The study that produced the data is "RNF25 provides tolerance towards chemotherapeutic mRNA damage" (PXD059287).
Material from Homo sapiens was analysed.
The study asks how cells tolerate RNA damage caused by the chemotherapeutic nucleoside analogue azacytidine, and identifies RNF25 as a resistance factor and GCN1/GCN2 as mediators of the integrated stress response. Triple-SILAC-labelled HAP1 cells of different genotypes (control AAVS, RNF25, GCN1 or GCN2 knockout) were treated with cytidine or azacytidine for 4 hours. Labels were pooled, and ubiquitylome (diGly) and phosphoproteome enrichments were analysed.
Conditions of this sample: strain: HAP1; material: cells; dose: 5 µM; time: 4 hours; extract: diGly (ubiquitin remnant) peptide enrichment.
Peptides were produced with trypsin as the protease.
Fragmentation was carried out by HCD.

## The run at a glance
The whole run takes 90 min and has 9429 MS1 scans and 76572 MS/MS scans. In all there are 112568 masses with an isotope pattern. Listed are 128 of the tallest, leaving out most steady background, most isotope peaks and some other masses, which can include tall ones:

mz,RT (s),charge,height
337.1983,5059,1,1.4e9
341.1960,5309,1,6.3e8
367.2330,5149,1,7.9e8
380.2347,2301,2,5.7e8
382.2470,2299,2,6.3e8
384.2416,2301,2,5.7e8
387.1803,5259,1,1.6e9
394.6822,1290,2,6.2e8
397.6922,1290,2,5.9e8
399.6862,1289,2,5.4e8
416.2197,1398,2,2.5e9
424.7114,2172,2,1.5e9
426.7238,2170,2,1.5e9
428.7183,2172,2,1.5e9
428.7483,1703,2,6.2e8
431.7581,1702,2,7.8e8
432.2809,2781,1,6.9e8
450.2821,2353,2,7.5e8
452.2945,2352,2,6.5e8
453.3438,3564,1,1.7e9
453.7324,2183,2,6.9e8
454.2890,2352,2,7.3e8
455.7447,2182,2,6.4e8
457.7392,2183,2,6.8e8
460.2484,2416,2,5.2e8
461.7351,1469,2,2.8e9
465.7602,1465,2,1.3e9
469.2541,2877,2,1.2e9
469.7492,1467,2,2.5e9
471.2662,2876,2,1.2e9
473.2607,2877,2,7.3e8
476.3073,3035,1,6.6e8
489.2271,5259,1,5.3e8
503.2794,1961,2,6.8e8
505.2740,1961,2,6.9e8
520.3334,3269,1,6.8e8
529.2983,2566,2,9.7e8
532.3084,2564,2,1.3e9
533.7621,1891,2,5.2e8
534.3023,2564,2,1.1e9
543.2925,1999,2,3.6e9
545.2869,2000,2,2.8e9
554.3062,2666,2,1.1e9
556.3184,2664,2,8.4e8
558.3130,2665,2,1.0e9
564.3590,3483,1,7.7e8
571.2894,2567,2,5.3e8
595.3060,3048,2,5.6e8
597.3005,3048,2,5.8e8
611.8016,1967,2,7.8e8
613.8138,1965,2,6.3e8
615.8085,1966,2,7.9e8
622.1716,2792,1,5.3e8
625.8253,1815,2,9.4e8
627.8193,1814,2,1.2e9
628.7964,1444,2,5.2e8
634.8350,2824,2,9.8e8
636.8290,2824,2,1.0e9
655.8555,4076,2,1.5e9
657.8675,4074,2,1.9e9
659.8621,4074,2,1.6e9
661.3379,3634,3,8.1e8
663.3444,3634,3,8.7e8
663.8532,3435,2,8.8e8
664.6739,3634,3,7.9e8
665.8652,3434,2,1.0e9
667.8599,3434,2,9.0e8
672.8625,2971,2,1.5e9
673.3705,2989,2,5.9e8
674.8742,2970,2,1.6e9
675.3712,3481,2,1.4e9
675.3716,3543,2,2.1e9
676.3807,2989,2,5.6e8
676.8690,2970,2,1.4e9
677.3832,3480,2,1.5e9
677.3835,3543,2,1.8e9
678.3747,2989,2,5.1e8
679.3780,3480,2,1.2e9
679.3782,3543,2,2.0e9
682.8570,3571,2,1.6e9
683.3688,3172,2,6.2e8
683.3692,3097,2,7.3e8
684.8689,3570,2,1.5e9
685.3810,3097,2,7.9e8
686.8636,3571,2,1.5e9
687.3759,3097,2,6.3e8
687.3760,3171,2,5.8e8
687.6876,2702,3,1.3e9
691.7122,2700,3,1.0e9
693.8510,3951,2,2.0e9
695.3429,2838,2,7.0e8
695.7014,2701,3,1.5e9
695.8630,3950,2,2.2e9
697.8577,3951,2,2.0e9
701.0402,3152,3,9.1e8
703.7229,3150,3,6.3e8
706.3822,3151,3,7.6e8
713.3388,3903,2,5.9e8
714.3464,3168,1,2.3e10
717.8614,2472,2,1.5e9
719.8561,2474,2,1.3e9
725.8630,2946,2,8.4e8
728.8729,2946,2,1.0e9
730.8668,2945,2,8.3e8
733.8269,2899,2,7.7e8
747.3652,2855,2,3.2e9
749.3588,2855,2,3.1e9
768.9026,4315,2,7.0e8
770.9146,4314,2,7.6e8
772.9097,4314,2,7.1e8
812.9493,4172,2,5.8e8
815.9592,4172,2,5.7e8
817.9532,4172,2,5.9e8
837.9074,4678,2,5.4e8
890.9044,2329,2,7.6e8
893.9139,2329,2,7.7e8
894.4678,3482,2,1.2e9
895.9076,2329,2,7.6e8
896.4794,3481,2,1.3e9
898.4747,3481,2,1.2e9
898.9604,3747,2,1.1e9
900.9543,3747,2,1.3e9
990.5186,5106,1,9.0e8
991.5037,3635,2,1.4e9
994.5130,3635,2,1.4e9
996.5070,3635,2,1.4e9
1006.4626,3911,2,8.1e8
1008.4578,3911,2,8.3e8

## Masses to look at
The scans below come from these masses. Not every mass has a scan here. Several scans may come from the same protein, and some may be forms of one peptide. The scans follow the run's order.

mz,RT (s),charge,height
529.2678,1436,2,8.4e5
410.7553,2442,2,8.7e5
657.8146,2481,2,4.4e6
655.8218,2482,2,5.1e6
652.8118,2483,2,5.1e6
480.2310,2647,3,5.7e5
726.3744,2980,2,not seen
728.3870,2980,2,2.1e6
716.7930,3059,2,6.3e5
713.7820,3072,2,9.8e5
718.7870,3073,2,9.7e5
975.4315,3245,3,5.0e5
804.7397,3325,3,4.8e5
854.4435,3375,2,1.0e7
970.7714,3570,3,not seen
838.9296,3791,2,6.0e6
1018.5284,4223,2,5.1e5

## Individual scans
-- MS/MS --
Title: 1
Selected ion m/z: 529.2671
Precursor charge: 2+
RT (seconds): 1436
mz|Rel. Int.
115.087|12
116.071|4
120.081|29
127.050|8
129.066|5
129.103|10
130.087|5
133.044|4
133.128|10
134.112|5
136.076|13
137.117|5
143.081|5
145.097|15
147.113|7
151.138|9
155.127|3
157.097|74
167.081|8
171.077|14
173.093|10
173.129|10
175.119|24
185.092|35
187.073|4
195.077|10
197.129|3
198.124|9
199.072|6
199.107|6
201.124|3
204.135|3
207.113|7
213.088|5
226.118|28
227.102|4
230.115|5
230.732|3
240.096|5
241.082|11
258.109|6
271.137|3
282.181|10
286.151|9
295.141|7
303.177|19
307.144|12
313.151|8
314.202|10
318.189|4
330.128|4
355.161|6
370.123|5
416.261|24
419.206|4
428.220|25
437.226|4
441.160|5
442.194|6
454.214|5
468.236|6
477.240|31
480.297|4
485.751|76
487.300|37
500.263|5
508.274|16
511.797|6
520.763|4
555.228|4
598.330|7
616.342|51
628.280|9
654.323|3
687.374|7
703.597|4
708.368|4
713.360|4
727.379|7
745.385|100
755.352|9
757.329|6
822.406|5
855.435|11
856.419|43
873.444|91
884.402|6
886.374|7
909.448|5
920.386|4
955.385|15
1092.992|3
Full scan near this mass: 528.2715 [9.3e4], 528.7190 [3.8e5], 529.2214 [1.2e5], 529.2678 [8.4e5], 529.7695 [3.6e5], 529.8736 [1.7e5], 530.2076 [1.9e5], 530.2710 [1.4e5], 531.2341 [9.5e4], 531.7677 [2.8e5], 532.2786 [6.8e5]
Rank 1: SPQEEALQR
Confidence in the match: firm
Protein: Rho guanine nucleotide exchange factor 2 (ARHGEF2, Q92974)
Peak annotations: 157.097 = a2 | 167.081 = b2-H2O | 175.119 = y1 | 185.092 = b2 | 198.124 = PQ-CO internal | 226.118 = PQ internal | 230.115 = QE-CO internal | 258.109 = QE internal | 286.151 = y2-NH3 | 295.141 = b3-H2O | 303.177 = y2 | 313.151 = b3 | 330.128 = EEA internal | 355.161 = PQE internal | 416.261 = y3 | 428.220 = y7-H2O²⁺ | 437.226 = y7²⁺ | 442.194 = b4 | 477.240 = y8-NH3²⁺ | 485.751 = y8²⁺ | 487.300 = y4 | 598.330 = y5-H2O | 616.342 = y5 | 727.379 = y6-H2O | 745.385 = y6 | 755.352 = b7 | 855.435 = y7-H2O | 856.419 = y7-NH3 | 873.444 = y7

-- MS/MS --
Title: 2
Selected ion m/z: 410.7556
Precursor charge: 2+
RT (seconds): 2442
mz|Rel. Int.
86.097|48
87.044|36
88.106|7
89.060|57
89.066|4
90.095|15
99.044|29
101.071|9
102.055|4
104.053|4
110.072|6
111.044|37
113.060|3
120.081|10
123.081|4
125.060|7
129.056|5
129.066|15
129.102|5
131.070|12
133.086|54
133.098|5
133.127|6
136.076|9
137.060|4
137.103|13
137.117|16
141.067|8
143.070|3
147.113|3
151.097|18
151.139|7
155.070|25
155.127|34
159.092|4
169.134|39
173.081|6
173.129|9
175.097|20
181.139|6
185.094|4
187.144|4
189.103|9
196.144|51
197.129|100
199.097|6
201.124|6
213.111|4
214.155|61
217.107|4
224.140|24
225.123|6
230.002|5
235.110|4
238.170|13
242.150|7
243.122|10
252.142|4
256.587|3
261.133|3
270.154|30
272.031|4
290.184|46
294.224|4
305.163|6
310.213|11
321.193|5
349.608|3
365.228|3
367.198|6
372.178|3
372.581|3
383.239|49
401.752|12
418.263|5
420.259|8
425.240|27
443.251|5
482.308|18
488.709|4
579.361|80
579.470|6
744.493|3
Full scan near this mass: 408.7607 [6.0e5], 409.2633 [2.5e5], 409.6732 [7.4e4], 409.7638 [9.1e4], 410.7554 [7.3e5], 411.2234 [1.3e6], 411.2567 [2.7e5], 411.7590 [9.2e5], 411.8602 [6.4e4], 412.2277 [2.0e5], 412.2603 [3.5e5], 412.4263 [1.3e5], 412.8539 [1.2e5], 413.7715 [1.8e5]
Rank 1: QLPVLDK[+8.0142]
Confidence in the match: firm
Protein: Microtubule-associated protein 1 light chain 3 beta 2 (MAP1LC3B2, A6NCE7) (or a close relative)
Peak annotations: 86.097 = L/I immonium | 101.071 = a1 | 137.117 = y1-H2O | 155.127 = y1 | 214.155 = a2 | 224.140 = b2-H2O | 225.123 = b2-NH3 | 242.150 = b2 | 252.142 = y2-H2O | 270.154 = y2 | 290.184 = y5²⁺ | 310.213 = LPV internal | 321.193 = b3-H2O | 365.228 = y3-H2O | 383.239 = y3 | 401.752 = precursor-H2O²⁺ | 420.259 = b4-H2O | 425.240 = PVLD internal | 482.308 = y4 | 579.361 = y5

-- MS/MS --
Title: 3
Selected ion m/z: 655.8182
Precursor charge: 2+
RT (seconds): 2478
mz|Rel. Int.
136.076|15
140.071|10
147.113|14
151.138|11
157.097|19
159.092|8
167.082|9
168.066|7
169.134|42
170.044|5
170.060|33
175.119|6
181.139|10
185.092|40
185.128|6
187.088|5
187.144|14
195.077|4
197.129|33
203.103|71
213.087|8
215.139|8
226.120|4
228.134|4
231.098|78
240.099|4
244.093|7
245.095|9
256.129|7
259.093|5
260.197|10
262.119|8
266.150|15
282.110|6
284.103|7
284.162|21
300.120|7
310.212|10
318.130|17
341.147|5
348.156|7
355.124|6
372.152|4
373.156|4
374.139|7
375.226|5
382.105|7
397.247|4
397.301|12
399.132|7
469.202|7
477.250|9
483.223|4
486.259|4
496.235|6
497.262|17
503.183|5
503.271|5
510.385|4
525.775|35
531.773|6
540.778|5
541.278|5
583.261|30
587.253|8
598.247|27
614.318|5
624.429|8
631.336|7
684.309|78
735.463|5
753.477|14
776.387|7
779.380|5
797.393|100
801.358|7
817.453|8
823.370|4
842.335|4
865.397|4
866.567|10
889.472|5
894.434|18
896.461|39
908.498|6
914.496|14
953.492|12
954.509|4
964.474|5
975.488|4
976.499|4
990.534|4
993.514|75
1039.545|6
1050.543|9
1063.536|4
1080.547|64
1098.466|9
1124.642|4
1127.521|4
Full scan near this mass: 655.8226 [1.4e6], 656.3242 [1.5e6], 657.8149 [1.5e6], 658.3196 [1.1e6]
Rank 1: TESPVLTSSC[+125.0477]R[+6.0201]
Confidence in the match: good
Protein: Protein unc-45 homolog A (UNC45A, Q9H3U1)
Peak annotations: 157.097 = SP-CO internal | 167.082 = SP-H2O internal | 169.134 = PV-CO internal | 181.139 = y1 | 185.092 = SP internal | 187.144 = LT-CO internal | 197.129 = PV internal | 203.103 = a2 | 213.087 = b2-H2O | 215.139 = LT internal | 231.098 = b2 | 266.150 = SPV-H2O internal | 284.162 = SPV internal | 300.120 = b3-H2O | 310.212 = PVL internal | 318.130 = b3 | 397.247 = SPVL internal | 497.262 = y8²⁺ | 531.773 = y9-H2O²⁺ | 540.778 = y9²⁺ | 541.278 = y9²⁺+i | 583.261 = y4 | 684.309 = y5 | 779.380 = y6-H2O | 797.393 = y6 | 896.461 = y7 | 993.514 = y8 | 1080.547 = y9

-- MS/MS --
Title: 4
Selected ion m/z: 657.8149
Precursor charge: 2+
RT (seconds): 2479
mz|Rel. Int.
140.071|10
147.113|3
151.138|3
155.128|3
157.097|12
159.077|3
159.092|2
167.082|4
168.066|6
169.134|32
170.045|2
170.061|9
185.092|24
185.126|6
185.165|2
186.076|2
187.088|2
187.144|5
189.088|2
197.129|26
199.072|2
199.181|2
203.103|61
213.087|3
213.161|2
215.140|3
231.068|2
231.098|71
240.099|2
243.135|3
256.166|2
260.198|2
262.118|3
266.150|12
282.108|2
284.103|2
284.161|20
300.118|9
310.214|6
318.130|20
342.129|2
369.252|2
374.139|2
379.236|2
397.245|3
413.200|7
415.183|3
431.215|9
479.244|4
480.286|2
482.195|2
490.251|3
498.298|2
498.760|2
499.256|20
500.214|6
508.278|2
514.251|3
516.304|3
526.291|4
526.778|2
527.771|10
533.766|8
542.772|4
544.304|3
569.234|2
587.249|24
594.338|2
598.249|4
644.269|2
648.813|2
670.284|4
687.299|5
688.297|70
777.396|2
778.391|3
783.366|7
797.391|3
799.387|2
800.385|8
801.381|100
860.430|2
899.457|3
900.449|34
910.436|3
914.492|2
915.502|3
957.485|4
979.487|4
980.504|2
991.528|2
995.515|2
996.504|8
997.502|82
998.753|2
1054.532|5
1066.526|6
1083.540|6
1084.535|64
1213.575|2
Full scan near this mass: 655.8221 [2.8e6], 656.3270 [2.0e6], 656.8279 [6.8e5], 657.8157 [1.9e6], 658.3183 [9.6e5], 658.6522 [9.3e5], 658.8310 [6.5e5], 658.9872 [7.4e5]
Compared with scan 3, this peptide measures about 3.99 Da heavier. Recurring here: scan 3's b2 and b3. Shifted by that mass: scan 3's y4 to 587.249, y5 to 688.297, y6 to 801.381, y7 to 900.449, y8 to 997.502.
Rank 1: TESPVLTSSC[+125.0477]R[+10.0083]
Confidence in the match: good
Protein: Protein unc-45 homolog A (UNC45A, Q9H3U1)
Peak annotations: 157.097 = SP-CO internal | 167.082 = SP-H2O internal | 169.134 = PV-CO internal | 185.092 = SP internal | 185.126 = y1 | 185.165 = VL-CO internal | 187.144 = LT-CO internal | 189.088 = TS internal | 197.129 = PV internal | 203.103 = a2 | 213.087 = b2-H2O | 213.161 = VL internal | 215.140 = LT internal | 231.098 = b2 | 266.150 = SPV-H2O internal | 284.161 = SPV internal | 300.118 = b3-H2O | 310.214 = PVL internal | 318.130 = b3 | 397.245 = SPVL internal | 413.200 = ESPV internal | 415.183 = b4 | 490.251 = y8-H2O²⁺ | 499.256 = y8²⁺ | 500.214 = y3 | 514.251 = b5 | 533.766 = y9-H2O²⁺ | 542.772 = y9²⁺ | 569.234 = y4-H2O | 587.249 = y4 | 648.813 = precursor-H2O²⁺ | 670.284 = y5-H2O | 688.297 = y5 | 783.366 = y6-H2O | 801.381 = y6 | 900.449 = y7 | 979.487 = y8-H2O | 997.502 = y8 | 1066.526 = y9-H2O | 1084.535 = y9 | 1213.575 = y10

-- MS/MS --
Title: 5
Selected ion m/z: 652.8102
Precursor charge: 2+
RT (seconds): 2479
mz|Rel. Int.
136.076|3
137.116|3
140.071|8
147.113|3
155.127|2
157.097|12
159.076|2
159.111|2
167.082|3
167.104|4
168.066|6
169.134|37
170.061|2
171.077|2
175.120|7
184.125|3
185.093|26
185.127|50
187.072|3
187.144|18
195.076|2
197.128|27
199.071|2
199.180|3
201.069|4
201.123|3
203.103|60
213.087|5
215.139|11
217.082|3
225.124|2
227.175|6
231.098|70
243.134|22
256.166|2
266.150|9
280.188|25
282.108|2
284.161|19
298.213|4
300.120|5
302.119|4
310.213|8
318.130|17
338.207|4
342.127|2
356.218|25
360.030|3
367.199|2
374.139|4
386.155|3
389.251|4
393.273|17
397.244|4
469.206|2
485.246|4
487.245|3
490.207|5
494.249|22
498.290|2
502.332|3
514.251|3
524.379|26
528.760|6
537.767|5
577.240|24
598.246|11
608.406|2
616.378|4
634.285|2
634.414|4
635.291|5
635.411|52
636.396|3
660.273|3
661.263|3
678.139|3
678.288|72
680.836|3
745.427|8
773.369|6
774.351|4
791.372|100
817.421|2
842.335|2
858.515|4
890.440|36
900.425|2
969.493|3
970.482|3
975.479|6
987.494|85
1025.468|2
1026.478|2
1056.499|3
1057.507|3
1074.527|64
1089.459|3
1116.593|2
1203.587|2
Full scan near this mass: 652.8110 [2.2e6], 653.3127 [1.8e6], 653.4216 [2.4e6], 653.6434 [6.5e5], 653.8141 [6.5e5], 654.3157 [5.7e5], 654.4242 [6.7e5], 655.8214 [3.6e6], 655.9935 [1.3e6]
Compared with scan 3, the neutral mass is about 6.02 Da lighter. Recurring here: that scan's b2 and b3. Moved by the same mass: scan 3's y1 to 175.120, y4 to 577.240, y5 to 678.288, y6 to 791.372, y7 to 890.440.
Rank 1: TESPVLTSSC[+125.0477]R
Confidence in the match: good
Protein: Protein unc-45 homolog A (UNC45A, Q9H3U1)
Peak annotations: 157.097 = SP-CO internal | 167.082 = SP-H2O internal | 169.134 = PV-CO internal | 175.120 = y1 | 185.093 = SP internal | 187.144 = LT-CO internal | 197.128 = PV internal | 199.071 = ES-H2O internal | 203.103 = a2 | 213.087 = b2-H2O | 215.139 = LT internal | 217.082 = ES internal | 231.098 = b2 | 266.150 = SPV-H2O internal | 284.161 = SPV internal | 300.120 = b3-H2O | 310.213 = PVL internal | 318.130 = b3 | 397.244 = SPVL internal | 485.246 = y8-H2O²⁺ | 490.207 = y3 | 494.249 = y8²⁺ | 498.290 = PVLTS internal | 514.251 = b5 | 528.760 = y9-H2O²⁺ | 537.767 = y9²⁺ | 577.240 = y4 | 660.273 = y5-H2O | 661.263 = y5-NH3 | 678.288 = y5 | 773.369 = y6-H2O | 774.351 = y6-NH3 | 791.372 = y6 | 890.440 = y7 | 987.494 = y8 | 1057.507 = y9-NH3 | 1074.527 = y9

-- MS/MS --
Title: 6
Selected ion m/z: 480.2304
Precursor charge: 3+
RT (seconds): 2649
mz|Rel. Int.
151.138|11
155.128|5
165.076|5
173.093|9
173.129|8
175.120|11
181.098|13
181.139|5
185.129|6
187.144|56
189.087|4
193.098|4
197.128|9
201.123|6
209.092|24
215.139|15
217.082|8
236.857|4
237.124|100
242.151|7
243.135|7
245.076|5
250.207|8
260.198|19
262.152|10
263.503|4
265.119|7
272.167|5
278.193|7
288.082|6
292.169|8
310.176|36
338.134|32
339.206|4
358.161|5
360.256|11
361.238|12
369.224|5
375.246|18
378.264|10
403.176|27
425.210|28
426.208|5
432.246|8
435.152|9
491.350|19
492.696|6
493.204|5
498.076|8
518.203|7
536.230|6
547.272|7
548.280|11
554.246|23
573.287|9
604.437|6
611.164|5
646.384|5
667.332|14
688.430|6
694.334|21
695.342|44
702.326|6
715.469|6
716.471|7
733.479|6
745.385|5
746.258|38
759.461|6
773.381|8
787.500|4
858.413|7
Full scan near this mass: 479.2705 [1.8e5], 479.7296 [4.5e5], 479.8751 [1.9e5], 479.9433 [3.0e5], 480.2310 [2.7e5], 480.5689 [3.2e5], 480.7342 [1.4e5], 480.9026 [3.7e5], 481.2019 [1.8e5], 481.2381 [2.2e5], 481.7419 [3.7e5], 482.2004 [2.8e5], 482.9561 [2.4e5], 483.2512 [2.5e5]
Rank 1: no reliable match

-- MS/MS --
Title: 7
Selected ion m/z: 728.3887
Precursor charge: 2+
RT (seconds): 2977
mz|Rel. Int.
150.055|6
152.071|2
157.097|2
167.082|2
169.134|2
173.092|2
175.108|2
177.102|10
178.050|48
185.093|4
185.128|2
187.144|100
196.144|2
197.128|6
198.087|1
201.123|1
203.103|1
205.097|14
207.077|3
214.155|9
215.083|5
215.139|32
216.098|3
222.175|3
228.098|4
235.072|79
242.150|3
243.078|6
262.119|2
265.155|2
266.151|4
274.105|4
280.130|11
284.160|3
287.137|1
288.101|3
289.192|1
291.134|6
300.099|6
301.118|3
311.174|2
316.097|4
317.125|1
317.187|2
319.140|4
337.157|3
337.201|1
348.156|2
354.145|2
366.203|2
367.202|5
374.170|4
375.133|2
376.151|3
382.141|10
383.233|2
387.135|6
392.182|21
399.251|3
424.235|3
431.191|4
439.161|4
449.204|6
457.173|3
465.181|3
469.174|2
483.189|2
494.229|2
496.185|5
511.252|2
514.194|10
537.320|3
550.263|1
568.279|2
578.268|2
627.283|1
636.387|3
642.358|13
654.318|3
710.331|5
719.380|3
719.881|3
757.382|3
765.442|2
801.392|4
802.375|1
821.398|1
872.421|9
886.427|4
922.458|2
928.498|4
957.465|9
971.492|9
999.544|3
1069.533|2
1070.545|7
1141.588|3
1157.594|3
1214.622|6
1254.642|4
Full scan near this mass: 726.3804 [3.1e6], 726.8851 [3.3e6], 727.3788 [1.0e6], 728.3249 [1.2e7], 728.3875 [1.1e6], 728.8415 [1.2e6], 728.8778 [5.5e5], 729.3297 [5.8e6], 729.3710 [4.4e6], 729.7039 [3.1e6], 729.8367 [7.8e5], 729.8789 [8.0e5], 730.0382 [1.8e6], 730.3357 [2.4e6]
Rank 1: QISQAYEVLSDAK[+4.0251]
Confidence in the match: good
Protein: DnaJ homolog subfamily A member 1 (DNAJA1, P31689)
Peak annotations: 214.155 = a2 | 222.175 = y2 | 242.150 = b2 | 311.174 = b3-H2O | 337.201 = y3 | 424.235 = y4 | 511.252 = b5-NH3 | 537.320 = y5 | 636.387 = y6 | 719.380 = precursor-H2O²⁺ | 719.881 = precursor-NH3²⁺ | 802.375 = b7-H2O | 928.498 = y8 | 999.544 = y9 | 1214.622 = y11

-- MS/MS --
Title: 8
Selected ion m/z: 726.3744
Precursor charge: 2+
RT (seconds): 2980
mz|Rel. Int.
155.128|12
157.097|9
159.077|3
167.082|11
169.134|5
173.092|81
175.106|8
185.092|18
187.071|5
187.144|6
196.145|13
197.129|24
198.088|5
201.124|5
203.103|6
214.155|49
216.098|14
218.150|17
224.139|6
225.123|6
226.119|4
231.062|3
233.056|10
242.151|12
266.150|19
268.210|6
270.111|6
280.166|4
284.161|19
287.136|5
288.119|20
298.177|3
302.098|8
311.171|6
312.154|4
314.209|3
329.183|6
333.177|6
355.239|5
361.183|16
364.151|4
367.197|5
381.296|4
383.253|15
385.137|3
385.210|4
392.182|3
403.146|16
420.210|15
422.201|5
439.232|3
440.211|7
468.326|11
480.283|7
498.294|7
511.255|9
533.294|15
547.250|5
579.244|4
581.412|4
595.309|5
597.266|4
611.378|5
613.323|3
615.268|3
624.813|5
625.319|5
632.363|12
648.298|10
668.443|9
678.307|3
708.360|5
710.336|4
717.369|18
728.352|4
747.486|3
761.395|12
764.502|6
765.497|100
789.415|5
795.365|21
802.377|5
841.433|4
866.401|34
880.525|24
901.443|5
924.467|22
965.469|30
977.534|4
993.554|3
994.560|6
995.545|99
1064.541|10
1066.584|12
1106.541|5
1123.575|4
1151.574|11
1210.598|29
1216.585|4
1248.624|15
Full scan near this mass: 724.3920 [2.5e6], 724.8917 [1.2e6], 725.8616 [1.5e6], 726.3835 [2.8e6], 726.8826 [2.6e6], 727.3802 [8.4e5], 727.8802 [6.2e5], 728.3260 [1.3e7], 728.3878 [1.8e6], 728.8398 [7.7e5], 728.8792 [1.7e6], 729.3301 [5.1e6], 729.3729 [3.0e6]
Compared with scan 7, the neutral mass is about 4.03 Da lighter. Recurring here: scan 7's b2. Shifted by that mass: that scan's y2 to 218.150, y3 to 333.177, y4 to 420.210, y5 to 533.294, y6 to 632.363.
Rank 1: QISQAYEVLSDAK
Confidence in the match: firm
Protein: DnaJ homolog subfamily A member 1 (DNAJA1, P31689)
Peak annotations: 201.124 = y2-NH3 | 214.155 = a2 | 218.150 = y2 | 224.139 = b2-H2O | 225.123 = b2-NH3 | 242.151 = b2 | 287.136 = SQA internal | 311.171 = b3-H2O | 312.154 = b3-NH3 | 329.183 = b3 | 333.177 = y3 | 364.151 = AYE internal | 392.182 = YEV internal | 420.210 = y4 | 439.232 = b4-H2O | 440.211 = b4-NH3 | 511.255 = b5-NH3 | 533.294 = y5 | 632.363 = y6 | 717.369 = precursor-H2O²⁺ | 802.377 = b7-H2O | 901.443 = b8-H2O | 924.467 = y8 | 1106.541 = y10-NH3 | 1123.575 = y10 | 1210.598 = y11 | 1216.585 = b11-H2O
Likely co-fragmented peptide: TTPSVVAFTADGER [z=2] - 203.103 = b2 | 361.183 = y3 | 547.250 = y5 | 648.298 = y6 | 795.365 = y7 | 866.401 = y8 | 965.469 = y9 | 1064.541 = y10 | 1151.574 = y11 | 1248.624 = y12

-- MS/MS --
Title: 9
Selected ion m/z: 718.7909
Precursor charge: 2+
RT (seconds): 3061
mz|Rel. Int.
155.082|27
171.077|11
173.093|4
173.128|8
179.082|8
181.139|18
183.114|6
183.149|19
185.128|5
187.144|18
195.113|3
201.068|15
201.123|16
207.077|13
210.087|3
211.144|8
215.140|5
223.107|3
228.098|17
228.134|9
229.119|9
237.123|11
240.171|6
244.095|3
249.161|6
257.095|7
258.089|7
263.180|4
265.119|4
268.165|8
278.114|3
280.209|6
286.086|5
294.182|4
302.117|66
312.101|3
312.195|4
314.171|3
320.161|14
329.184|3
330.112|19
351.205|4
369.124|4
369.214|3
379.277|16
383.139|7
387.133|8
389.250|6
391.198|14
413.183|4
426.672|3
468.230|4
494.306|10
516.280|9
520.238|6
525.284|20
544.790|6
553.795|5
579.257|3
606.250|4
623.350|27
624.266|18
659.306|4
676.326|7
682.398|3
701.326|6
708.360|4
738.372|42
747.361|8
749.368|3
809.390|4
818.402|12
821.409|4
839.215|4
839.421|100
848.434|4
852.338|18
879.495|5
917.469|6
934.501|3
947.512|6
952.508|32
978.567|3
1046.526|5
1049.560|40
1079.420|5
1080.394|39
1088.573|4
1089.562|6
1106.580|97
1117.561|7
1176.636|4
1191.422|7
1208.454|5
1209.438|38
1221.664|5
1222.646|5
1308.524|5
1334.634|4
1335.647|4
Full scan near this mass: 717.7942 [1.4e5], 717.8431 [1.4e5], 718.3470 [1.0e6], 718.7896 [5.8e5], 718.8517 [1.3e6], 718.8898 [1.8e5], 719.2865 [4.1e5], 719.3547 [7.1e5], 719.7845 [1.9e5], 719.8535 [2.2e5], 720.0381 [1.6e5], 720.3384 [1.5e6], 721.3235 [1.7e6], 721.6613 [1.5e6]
Rank 1: GAVEC[+125.0477]C[+125.0477]PNC[+125.0477]R[+10.0083]
Confidence in the match: fair
Protein: DnaJ homolog subfamily A member 1 (DNAJA1, P31689), if the peptide is right
Peak annotations: 185.128 = y1 | 228.134 = b3 | 413.183 = y2 | 426.672 = y5²⁺ | 852.338 = y5 | 1080.394 = y6 | 1191.422 = y7-H2O | 1209.438 = y7

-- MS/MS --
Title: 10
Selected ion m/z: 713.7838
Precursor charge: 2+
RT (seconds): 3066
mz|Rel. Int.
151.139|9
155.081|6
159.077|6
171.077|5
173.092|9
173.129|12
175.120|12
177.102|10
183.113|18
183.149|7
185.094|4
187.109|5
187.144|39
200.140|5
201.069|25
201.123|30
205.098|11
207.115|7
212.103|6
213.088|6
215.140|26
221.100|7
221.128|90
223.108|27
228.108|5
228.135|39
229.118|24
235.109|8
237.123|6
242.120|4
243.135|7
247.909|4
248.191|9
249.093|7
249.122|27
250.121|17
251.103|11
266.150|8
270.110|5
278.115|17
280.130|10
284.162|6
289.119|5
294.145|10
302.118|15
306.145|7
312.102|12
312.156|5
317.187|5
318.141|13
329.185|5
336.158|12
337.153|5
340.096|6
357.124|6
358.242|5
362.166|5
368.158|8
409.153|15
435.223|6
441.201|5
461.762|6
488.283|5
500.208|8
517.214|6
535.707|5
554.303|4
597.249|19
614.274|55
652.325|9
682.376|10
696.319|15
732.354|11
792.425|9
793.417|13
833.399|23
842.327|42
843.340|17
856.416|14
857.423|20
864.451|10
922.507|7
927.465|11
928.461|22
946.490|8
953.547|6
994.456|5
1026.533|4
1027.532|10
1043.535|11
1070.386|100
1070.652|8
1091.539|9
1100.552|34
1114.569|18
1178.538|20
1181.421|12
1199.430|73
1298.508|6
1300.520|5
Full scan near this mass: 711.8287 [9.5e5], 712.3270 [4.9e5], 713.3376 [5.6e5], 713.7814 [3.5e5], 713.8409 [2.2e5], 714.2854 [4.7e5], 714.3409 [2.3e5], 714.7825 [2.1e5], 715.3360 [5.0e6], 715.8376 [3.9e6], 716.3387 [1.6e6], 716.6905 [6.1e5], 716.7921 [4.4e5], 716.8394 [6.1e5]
Rank 1: GAVEC[+125.0477]C[+125.0477]PNC[+125.0477]R
Confidence in the match: good
Protein: DnaJ homolog subfamily A member 1 (DNAJA1, P31689)
Peak annotations: 175.120 = y1 | 200.140 = a3 | 228.135 = b3 | 517.214 = y3 | 597.249 = y4-NH3 | 614.274 = y4 | 842.327 = y5 | 1070.386 = y6 | 1181.421 = y7-H2O | 1199.430 = y7 | 1298.508 = y8

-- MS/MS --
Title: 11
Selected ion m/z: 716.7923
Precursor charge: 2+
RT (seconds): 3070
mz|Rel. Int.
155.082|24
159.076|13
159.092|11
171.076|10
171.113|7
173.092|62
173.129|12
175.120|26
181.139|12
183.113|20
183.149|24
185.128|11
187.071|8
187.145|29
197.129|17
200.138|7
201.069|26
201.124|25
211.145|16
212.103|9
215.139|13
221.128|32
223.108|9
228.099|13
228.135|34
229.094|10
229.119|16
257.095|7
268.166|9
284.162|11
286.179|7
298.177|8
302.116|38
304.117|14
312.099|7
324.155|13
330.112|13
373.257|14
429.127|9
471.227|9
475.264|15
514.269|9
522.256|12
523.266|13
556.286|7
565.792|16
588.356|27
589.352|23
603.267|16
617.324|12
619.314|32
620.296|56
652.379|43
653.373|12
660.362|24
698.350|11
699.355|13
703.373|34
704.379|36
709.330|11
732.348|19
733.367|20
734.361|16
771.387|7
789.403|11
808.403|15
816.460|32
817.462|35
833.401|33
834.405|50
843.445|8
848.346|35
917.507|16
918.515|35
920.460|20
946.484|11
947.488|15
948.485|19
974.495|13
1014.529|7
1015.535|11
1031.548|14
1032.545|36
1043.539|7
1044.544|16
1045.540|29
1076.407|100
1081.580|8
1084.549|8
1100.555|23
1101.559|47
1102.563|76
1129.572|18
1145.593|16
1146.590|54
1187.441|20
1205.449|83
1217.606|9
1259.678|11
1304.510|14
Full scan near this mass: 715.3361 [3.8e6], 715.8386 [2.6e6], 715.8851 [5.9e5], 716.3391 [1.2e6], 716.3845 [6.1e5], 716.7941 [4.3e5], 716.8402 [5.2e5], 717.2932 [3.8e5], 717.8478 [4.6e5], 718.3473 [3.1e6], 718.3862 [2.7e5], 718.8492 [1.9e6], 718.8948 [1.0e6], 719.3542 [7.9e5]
Against scan 10, the neutral mass is about 6.02 Da heavier. Recurring here: that scan's b3. Moved by the same mass: scan 10's y1 to 181.139, y4 to 620.296, y5 to 848.346, y6 to 1076.407, y7 to 1205.449.
Rank 1: GAVEC[+125.0477]C[+125.0477]PNC[+125.0477]R[+6.0201]
Confidence in the match: good
Protein: DnaJ homolog subfamily A member 1 (DNAJA1, P31689)
Peak annotations: 181.139 = y1 | 200.138 = a3 | 228.135 = b3 | 603.267 = y4-NH3 | 620.296 = y4 | 848.346 = y5 | 1076.407 = y6 | 1187.441 = y7-H2O | 1205.449 = y7 | 1304.510 = y8

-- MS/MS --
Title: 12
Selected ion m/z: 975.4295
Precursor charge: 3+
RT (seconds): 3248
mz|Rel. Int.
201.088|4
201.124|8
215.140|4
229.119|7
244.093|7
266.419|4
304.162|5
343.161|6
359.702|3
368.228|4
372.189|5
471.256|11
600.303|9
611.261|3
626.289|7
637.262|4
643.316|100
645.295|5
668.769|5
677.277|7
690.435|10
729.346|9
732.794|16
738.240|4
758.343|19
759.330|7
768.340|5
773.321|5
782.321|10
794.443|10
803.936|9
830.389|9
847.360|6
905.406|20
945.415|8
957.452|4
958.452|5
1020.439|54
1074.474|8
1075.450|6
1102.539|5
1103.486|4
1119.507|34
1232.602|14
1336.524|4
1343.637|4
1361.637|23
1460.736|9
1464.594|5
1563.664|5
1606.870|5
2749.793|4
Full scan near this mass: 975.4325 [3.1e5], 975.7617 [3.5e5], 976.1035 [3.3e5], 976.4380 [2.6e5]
Rank 1: K[+114.0429]EVEETDEM[+15.9949]DQVELVDFDPNQER
Confidence in the match: firm
Protein: DnaJ homolog subfamily A member 1 (DNAJA1, P31689)
Peak annotations: 201.124 = EV-CO internal | 229.119 = EV internal | 244.093 = DQ internal | 304.162 = y2 | 343.161 = DQV internal | 372.189 = b2 | 471.256 = b3 | 600.303 = b4 | 626.289 = y5-NH3 | 643.316 = y5 | 668.769 = b10²⁺ | 729.346 = b5 | 732.794 = b11²⁺ | 758.343 = y6 | 773.321 = b12-H2O²⁺ | 782.321 = b12²⁺ | 830.389 = b6 | 905.406 = y7 | 945.415 = b7 | 1020.439 = y8 | 1074.474 = b8 | 1075.450 = b17-NH3²⁺ | 1119.507 = y9 | 1232.602 = y10 | 1336.524 = b10 | 1343.637 = y11-H2O | 1361.637 = y11 | 1464.594 = b11 | 1563.664 = b12

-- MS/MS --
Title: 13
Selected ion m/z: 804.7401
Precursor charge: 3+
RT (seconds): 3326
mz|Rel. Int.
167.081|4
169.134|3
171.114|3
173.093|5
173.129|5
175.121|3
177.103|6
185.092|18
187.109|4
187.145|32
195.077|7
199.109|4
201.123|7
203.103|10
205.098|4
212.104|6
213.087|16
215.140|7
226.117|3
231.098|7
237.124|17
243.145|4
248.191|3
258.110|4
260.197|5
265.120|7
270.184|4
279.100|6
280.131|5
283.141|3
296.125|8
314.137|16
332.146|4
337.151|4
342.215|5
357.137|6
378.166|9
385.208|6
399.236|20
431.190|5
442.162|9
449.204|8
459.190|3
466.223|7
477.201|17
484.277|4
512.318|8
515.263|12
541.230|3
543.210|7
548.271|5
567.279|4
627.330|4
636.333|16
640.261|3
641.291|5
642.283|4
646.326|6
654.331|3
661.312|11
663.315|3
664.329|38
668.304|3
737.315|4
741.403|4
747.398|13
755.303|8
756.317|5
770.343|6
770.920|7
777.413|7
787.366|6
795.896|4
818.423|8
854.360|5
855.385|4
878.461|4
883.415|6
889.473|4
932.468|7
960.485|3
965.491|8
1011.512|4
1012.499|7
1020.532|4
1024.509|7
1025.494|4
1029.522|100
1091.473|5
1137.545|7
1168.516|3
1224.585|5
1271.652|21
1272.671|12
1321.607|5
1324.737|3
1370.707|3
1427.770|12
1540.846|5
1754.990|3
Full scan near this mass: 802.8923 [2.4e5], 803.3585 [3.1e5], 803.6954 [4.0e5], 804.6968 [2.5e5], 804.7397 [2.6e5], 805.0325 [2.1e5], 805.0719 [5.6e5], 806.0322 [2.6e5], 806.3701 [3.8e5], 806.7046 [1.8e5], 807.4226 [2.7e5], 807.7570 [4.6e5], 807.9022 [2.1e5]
Rank 1: ETTYYDVLGVK[+114.0429]PNATQEELK
Confidence in the match: firm
Protein: DnaJ homolog subfamily A member 1 (DNAJA1, P31689)
Peak annotations: 203.103 = a2 | 213.087 = b2-H2O | 231.098 = b2 | 260.197 = y2 | 283.141 = PNA internal | 314.137 = b3-H2O | 332.146 = b3 | 378.166 = YDV internal | 385.208 = DVLG internal | 399.236 = GVK[+114.0429] internal | 442.162 = YYD internal | 477.201 = b4-H2O | 512.318 = LGVK[+114.0429] internal | 515.263 = y9²⁺ | 541.230 = YYDV internal | 543.210 = TYYD internal | 627.330 = y10-H2O²⁺ | 636.333 = y10²⁺ | 640.261 = b5-H2O | 641.291 = PNATQE internal | 747.398 = y6 | 755.303 = b6-H2O | 770.920 = y13²⁺ | 818.423 = y7 | 854.360 = b7-H2O | 932.468 = y8 | 1011.512 = y9-H2O | 1012.499 = b17²⁺ | 1029.522 = y9 | 1271.652 = y10 | 1370.707 = y11 | 1427.770 = y12 | 1540.846 = y13

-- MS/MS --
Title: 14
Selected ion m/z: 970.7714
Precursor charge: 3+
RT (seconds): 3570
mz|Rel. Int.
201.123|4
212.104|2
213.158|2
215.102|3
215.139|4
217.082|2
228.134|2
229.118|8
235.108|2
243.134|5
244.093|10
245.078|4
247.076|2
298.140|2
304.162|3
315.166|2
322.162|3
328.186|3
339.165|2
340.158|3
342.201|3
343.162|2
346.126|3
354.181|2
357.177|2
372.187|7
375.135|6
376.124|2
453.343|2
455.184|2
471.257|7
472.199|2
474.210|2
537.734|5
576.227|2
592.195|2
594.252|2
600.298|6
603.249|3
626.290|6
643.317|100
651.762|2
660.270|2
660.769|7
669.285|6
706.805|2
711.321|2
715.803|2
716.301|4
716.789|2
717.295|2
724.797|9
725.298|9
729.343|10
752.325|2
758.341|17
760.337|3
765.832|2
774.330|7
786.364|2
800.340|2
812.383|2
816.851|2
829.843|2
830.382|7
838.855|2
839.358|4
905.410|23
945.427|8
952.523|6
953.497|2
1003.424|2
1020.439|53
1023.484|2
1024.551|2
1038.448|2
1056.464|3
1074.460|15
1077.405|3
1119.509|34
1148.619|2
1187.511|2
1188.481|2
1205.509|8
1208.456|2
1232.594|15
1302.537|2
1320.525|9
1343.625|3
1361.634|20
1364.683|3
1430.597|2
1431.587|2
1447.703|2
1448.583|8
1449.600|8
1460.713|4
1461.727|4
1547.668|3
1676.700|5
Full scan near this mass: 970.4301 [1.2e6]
Rank 1: K[+114.0429]EVEETDEMDQVELVDFDPNQER via the M+2 peak
Confidence in the match: firm
Protein: DnaJ homolog subfamily A member 1 (DNAJA1, P31689)
Peak annotations: 201.123 = EV-CO internal | 212.104 = PN internal | 213.158 = LV internal | 215.102 = VD internal | 215.139 = EL-CO internal | 217.082 = TD internal | 228.134 = QV internal | 229.118 = EV internal | 243.134 = EL internal | 244.093 = DQ internal | 245.078 = DE internal | 247.076 = MD internal | 304.162 = y2 | 322.162 = y5²⁺ | 328.186 = LVD internal | 339.165 = QVE-H2O internal | 342.201 = VEL internal | 343.162 = DQV internal | 346.126 = ETD internal | 354.181 = b2-H2O | 357.177 = QVE internal | 372.187 = b2 | 375.135 = MDQ internal | 471.257 = b3 | 537.734 = b8²⁺ | 594.252 = b9-H2O²⁺ | 600.298 = b4 | 603.249 = b9²⁺ | 626.290 = y5-NH3 | 643.317 = y5 | 651.762 = b10-H2O²⁺ | 660.769 = b10²⁺ | 724.797 = b11²⁺ | 725.298 = b11²⁺+i | 729.343 = b5 | 758.341 = y6 | 774.330 = b12²⁺ | 786.364 = y13-NH3²⁺ | 812.383 = b6-H2O | 829.843 = b13-H2O²⁺ | 830.382 = b6 | 838.855 = b13²⁺ | 839.358 = b13²⁺+i | 905.410 = y7 | 945.427 = b7 | 1003.424 = y8-NH3 | 1020.439 = y8 | 1074.460 = b8 | 1119.509 = y9 | 1188.481 = b9-NH3 | 1205.509 = b9 | 1232.594 = y10 | 1320.525 = b10 | 1343.625 = y11-H2O | 1361.634 = y11 | 1448.583 = b11 | 1460.713 = y12 | 1461.727 = y12+i | 1547.668 = b12 | 1676.700 = b13

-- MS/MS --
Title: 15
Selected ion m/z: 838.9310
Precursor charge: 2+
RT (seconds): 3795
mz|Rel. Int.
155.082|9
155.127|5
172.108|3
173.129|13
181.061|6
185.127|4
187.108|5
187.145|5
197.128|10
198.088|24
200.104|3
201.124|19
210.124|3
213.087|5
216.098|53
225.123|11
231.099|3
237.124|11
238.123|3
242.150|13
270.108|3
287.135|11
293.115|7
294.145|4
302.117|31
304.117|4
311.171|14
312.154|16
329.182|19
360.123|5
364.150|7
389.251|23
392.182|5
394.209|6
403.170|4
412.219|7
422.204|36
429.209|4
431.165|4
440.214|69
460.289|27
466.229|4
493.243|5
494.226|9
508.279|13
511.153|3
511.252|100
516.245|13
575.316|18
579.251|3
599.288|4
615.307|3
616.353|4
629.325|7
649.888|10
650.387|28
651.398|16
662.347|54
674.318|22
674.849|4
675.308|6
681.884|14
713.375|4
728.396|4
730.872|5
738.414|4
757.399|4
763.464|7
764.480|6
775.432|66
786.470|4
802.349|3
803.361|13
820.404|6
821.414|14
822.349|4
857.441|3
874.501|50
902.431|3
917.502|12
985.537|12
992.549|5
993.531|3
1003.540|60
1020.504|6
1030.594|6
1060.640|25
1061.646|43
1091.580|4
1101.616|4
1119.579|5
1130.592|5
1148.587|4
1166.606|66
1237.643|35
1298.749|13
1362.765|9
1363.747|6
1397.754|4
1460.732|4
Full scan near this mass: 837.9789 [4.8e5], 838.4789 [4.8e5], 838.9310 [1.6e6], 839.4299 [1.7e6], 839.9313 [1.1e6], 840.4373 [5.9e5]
Rank 1: [-17.0265]-QISQAYEVLSDAK[+114.0429]K
Confidence in the match: good
Next best: [-17.0265]-QISQAYEVLSDAKK[+114.0429] (speculative)
The peaks do not settle the modification site.
Protein: DnaJ homolog subfamily A member 1 (DNAJA1, P31689)
Peak annotations under the best match: 172.108 = QA-CO internal | 173.129 = IS-CO internal | 197.128 = a2 | 198.088 = SQ-H2O internal | 200.104 = QA internal | 201.124 = IS internal | 216.098 = SQ internal | 225.123 = b2 | 287.135 = SQA internal | 293.115 = YE internal | 294.145 = b3-H2O | 311.171 = ISQ-H2O internal | 312.154 = b3 | 329.182 = ISQ internal | 364.150 = AYE internal | 389.251 = y2 | 392.182 = YEV internal | 412.219 = a4 | 422.204 = b4-H2O | 429.209 = DAK[+114.0429] internal | 440.214 = b4 | 460.289 = y3 | 493.243 = b5-H2O | 494.226 = b5-NH3 | 511.252 = b5 | 516.245 = SDAK[+114.0429] internal | 575.316 = y4 | 662.347 = y5 | 674.318 = b6 | 674.849 = y11-NH3²⁺ | 775.432 = y6 | 803.361 = b7 | 874.501 = y7 | 902.431 = b8 | 985.537 = y8-H2O | 1003.540 = y8 | 1148.587 = y9-H2O | 1166.606 = y9 | 1237.643 = y10

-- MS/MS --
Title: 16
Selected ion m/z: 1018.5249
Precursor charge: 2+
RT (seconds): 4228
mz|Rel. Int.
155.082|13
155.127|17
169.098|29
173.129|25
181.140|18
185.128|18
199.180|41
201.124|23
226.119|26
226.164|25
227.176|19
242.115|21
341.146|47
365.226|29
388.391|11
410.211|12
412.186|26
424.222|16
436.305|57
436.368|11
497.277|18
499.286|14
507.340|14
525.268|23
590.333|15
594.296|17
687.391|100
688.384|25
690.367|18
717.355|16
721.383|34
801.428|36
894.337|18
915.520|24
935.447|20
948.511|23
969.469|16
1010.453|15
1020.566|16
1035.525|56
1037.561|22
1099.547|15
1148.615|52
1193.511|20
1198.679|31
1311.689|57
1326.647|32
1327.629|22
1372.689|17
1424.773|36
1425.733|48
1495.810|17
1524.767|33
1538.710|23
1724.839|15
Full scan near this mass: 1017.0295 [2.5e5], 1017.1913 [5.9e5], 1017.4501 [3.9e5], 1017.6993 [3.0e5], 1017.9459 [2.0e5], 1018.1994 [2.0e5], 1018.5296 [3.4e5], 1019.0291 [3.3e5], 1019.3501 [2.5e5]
Rank 1: SLPAGDALYLSFNPPQPSR[+6.0201]
Confidence in the match: good
Protein: Rho guanine nucleotide exchange factor 2 (ARHGEF2, Q92974)
Peak annotations: 173.129 = a2 | 181.140 = y1 | 201.124 = b2 | 226.119 = PAG internal | 341.146 = PAGD internal | 365.226 = y3 | 412.186 = PAGDA internal | 525.268 = PAGDAL internal | 590.333 = y5 | 594.296 = b7-H2O | 687.391 = y6 | 801.428 = y7 | 948.511 = y8 | 1035.525 = y9 | 1148.615 = y10 | 1311.689 = y11 | 1424.773 = y12 | 1495.810 = y13

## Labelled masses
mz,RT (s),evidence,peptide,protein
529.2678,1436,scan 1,SPQEEALQR,ARHGEF2
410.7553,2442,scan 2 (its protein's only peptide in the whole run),QLPVLDK[+8.0142],MAP1LC3B2 (or a close relative) (rests on one peptide)
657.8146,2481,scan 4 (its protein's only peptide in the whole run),TESPVLTSSC[+125.0477]R[+10.0083],UNC45A (rests on one peptide)
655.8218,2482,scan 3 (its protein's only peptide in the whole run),TESPVLTSSC[+125.0477]R[+6.0201],UNC45A (rests on one peptide)
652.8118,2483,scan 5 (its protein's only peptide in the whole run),TESPVLTSSC[+125.0477]R,UNC45A (rests on one peptide)
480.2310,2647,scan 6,no label,-
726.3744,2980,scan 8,QISQAYEVLSDAK,DNAJA1
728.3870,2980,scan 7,QISQAYEVLSDAK[+4.0251],DNAJA1
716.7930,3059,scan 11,GAVEC[+125.0477]C[+125.0477]PNC[+125.0477]R[+6.0201],DNAJA1
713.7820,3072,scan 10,GAVEC[+125.0477]C[+125.0477]PNC[+125.0477]R,DNAJA1
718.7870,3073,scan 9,GAVEC[+125.0477]C[+125.0477]PNC[+125.0477]R[+10.0083] (uncertain),"DNAJA1, if the peptide is right"
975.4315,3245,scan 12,K[+114.0429]EVEETDEM[+15.9949]DQVELVDFDPNQER,DNAJA1
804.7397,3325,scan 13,ETTYYDVLGVK[+114.0429]PNATQEELK,DNAJA1
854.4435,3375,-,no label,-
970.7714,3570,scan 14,K[+114.0429]EVEETDEMDQVELVDFDPNQER via the M+2 peak,DNAJA1
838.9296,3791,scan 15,[-17.0265]-QISQAYEVLSDAK[+114.0429]K (site uncertain),DNAJA1
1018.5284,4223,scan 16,SLPAGDALYLSFNPPQPSR[+6.0201],ARHGEF2

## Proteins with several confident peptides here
- Scans 1 and 16: 2 peptides of Rho guanine nucleotide exchange factor 2 (ARHGEF2, Q92974). These scans cover residues 733-741 and 886-904 of its 986 residues.
- Scans 7, 8, 10, 11, 12, 13, 14 and 15: 5 peptides of DnaJ homolog subfamily A member 1 (DNAJA1, P31689). These scans cover residues 4-23, 47-60, 145-154 and 350-372 of its 397 residues. Scan 9 may belong here too.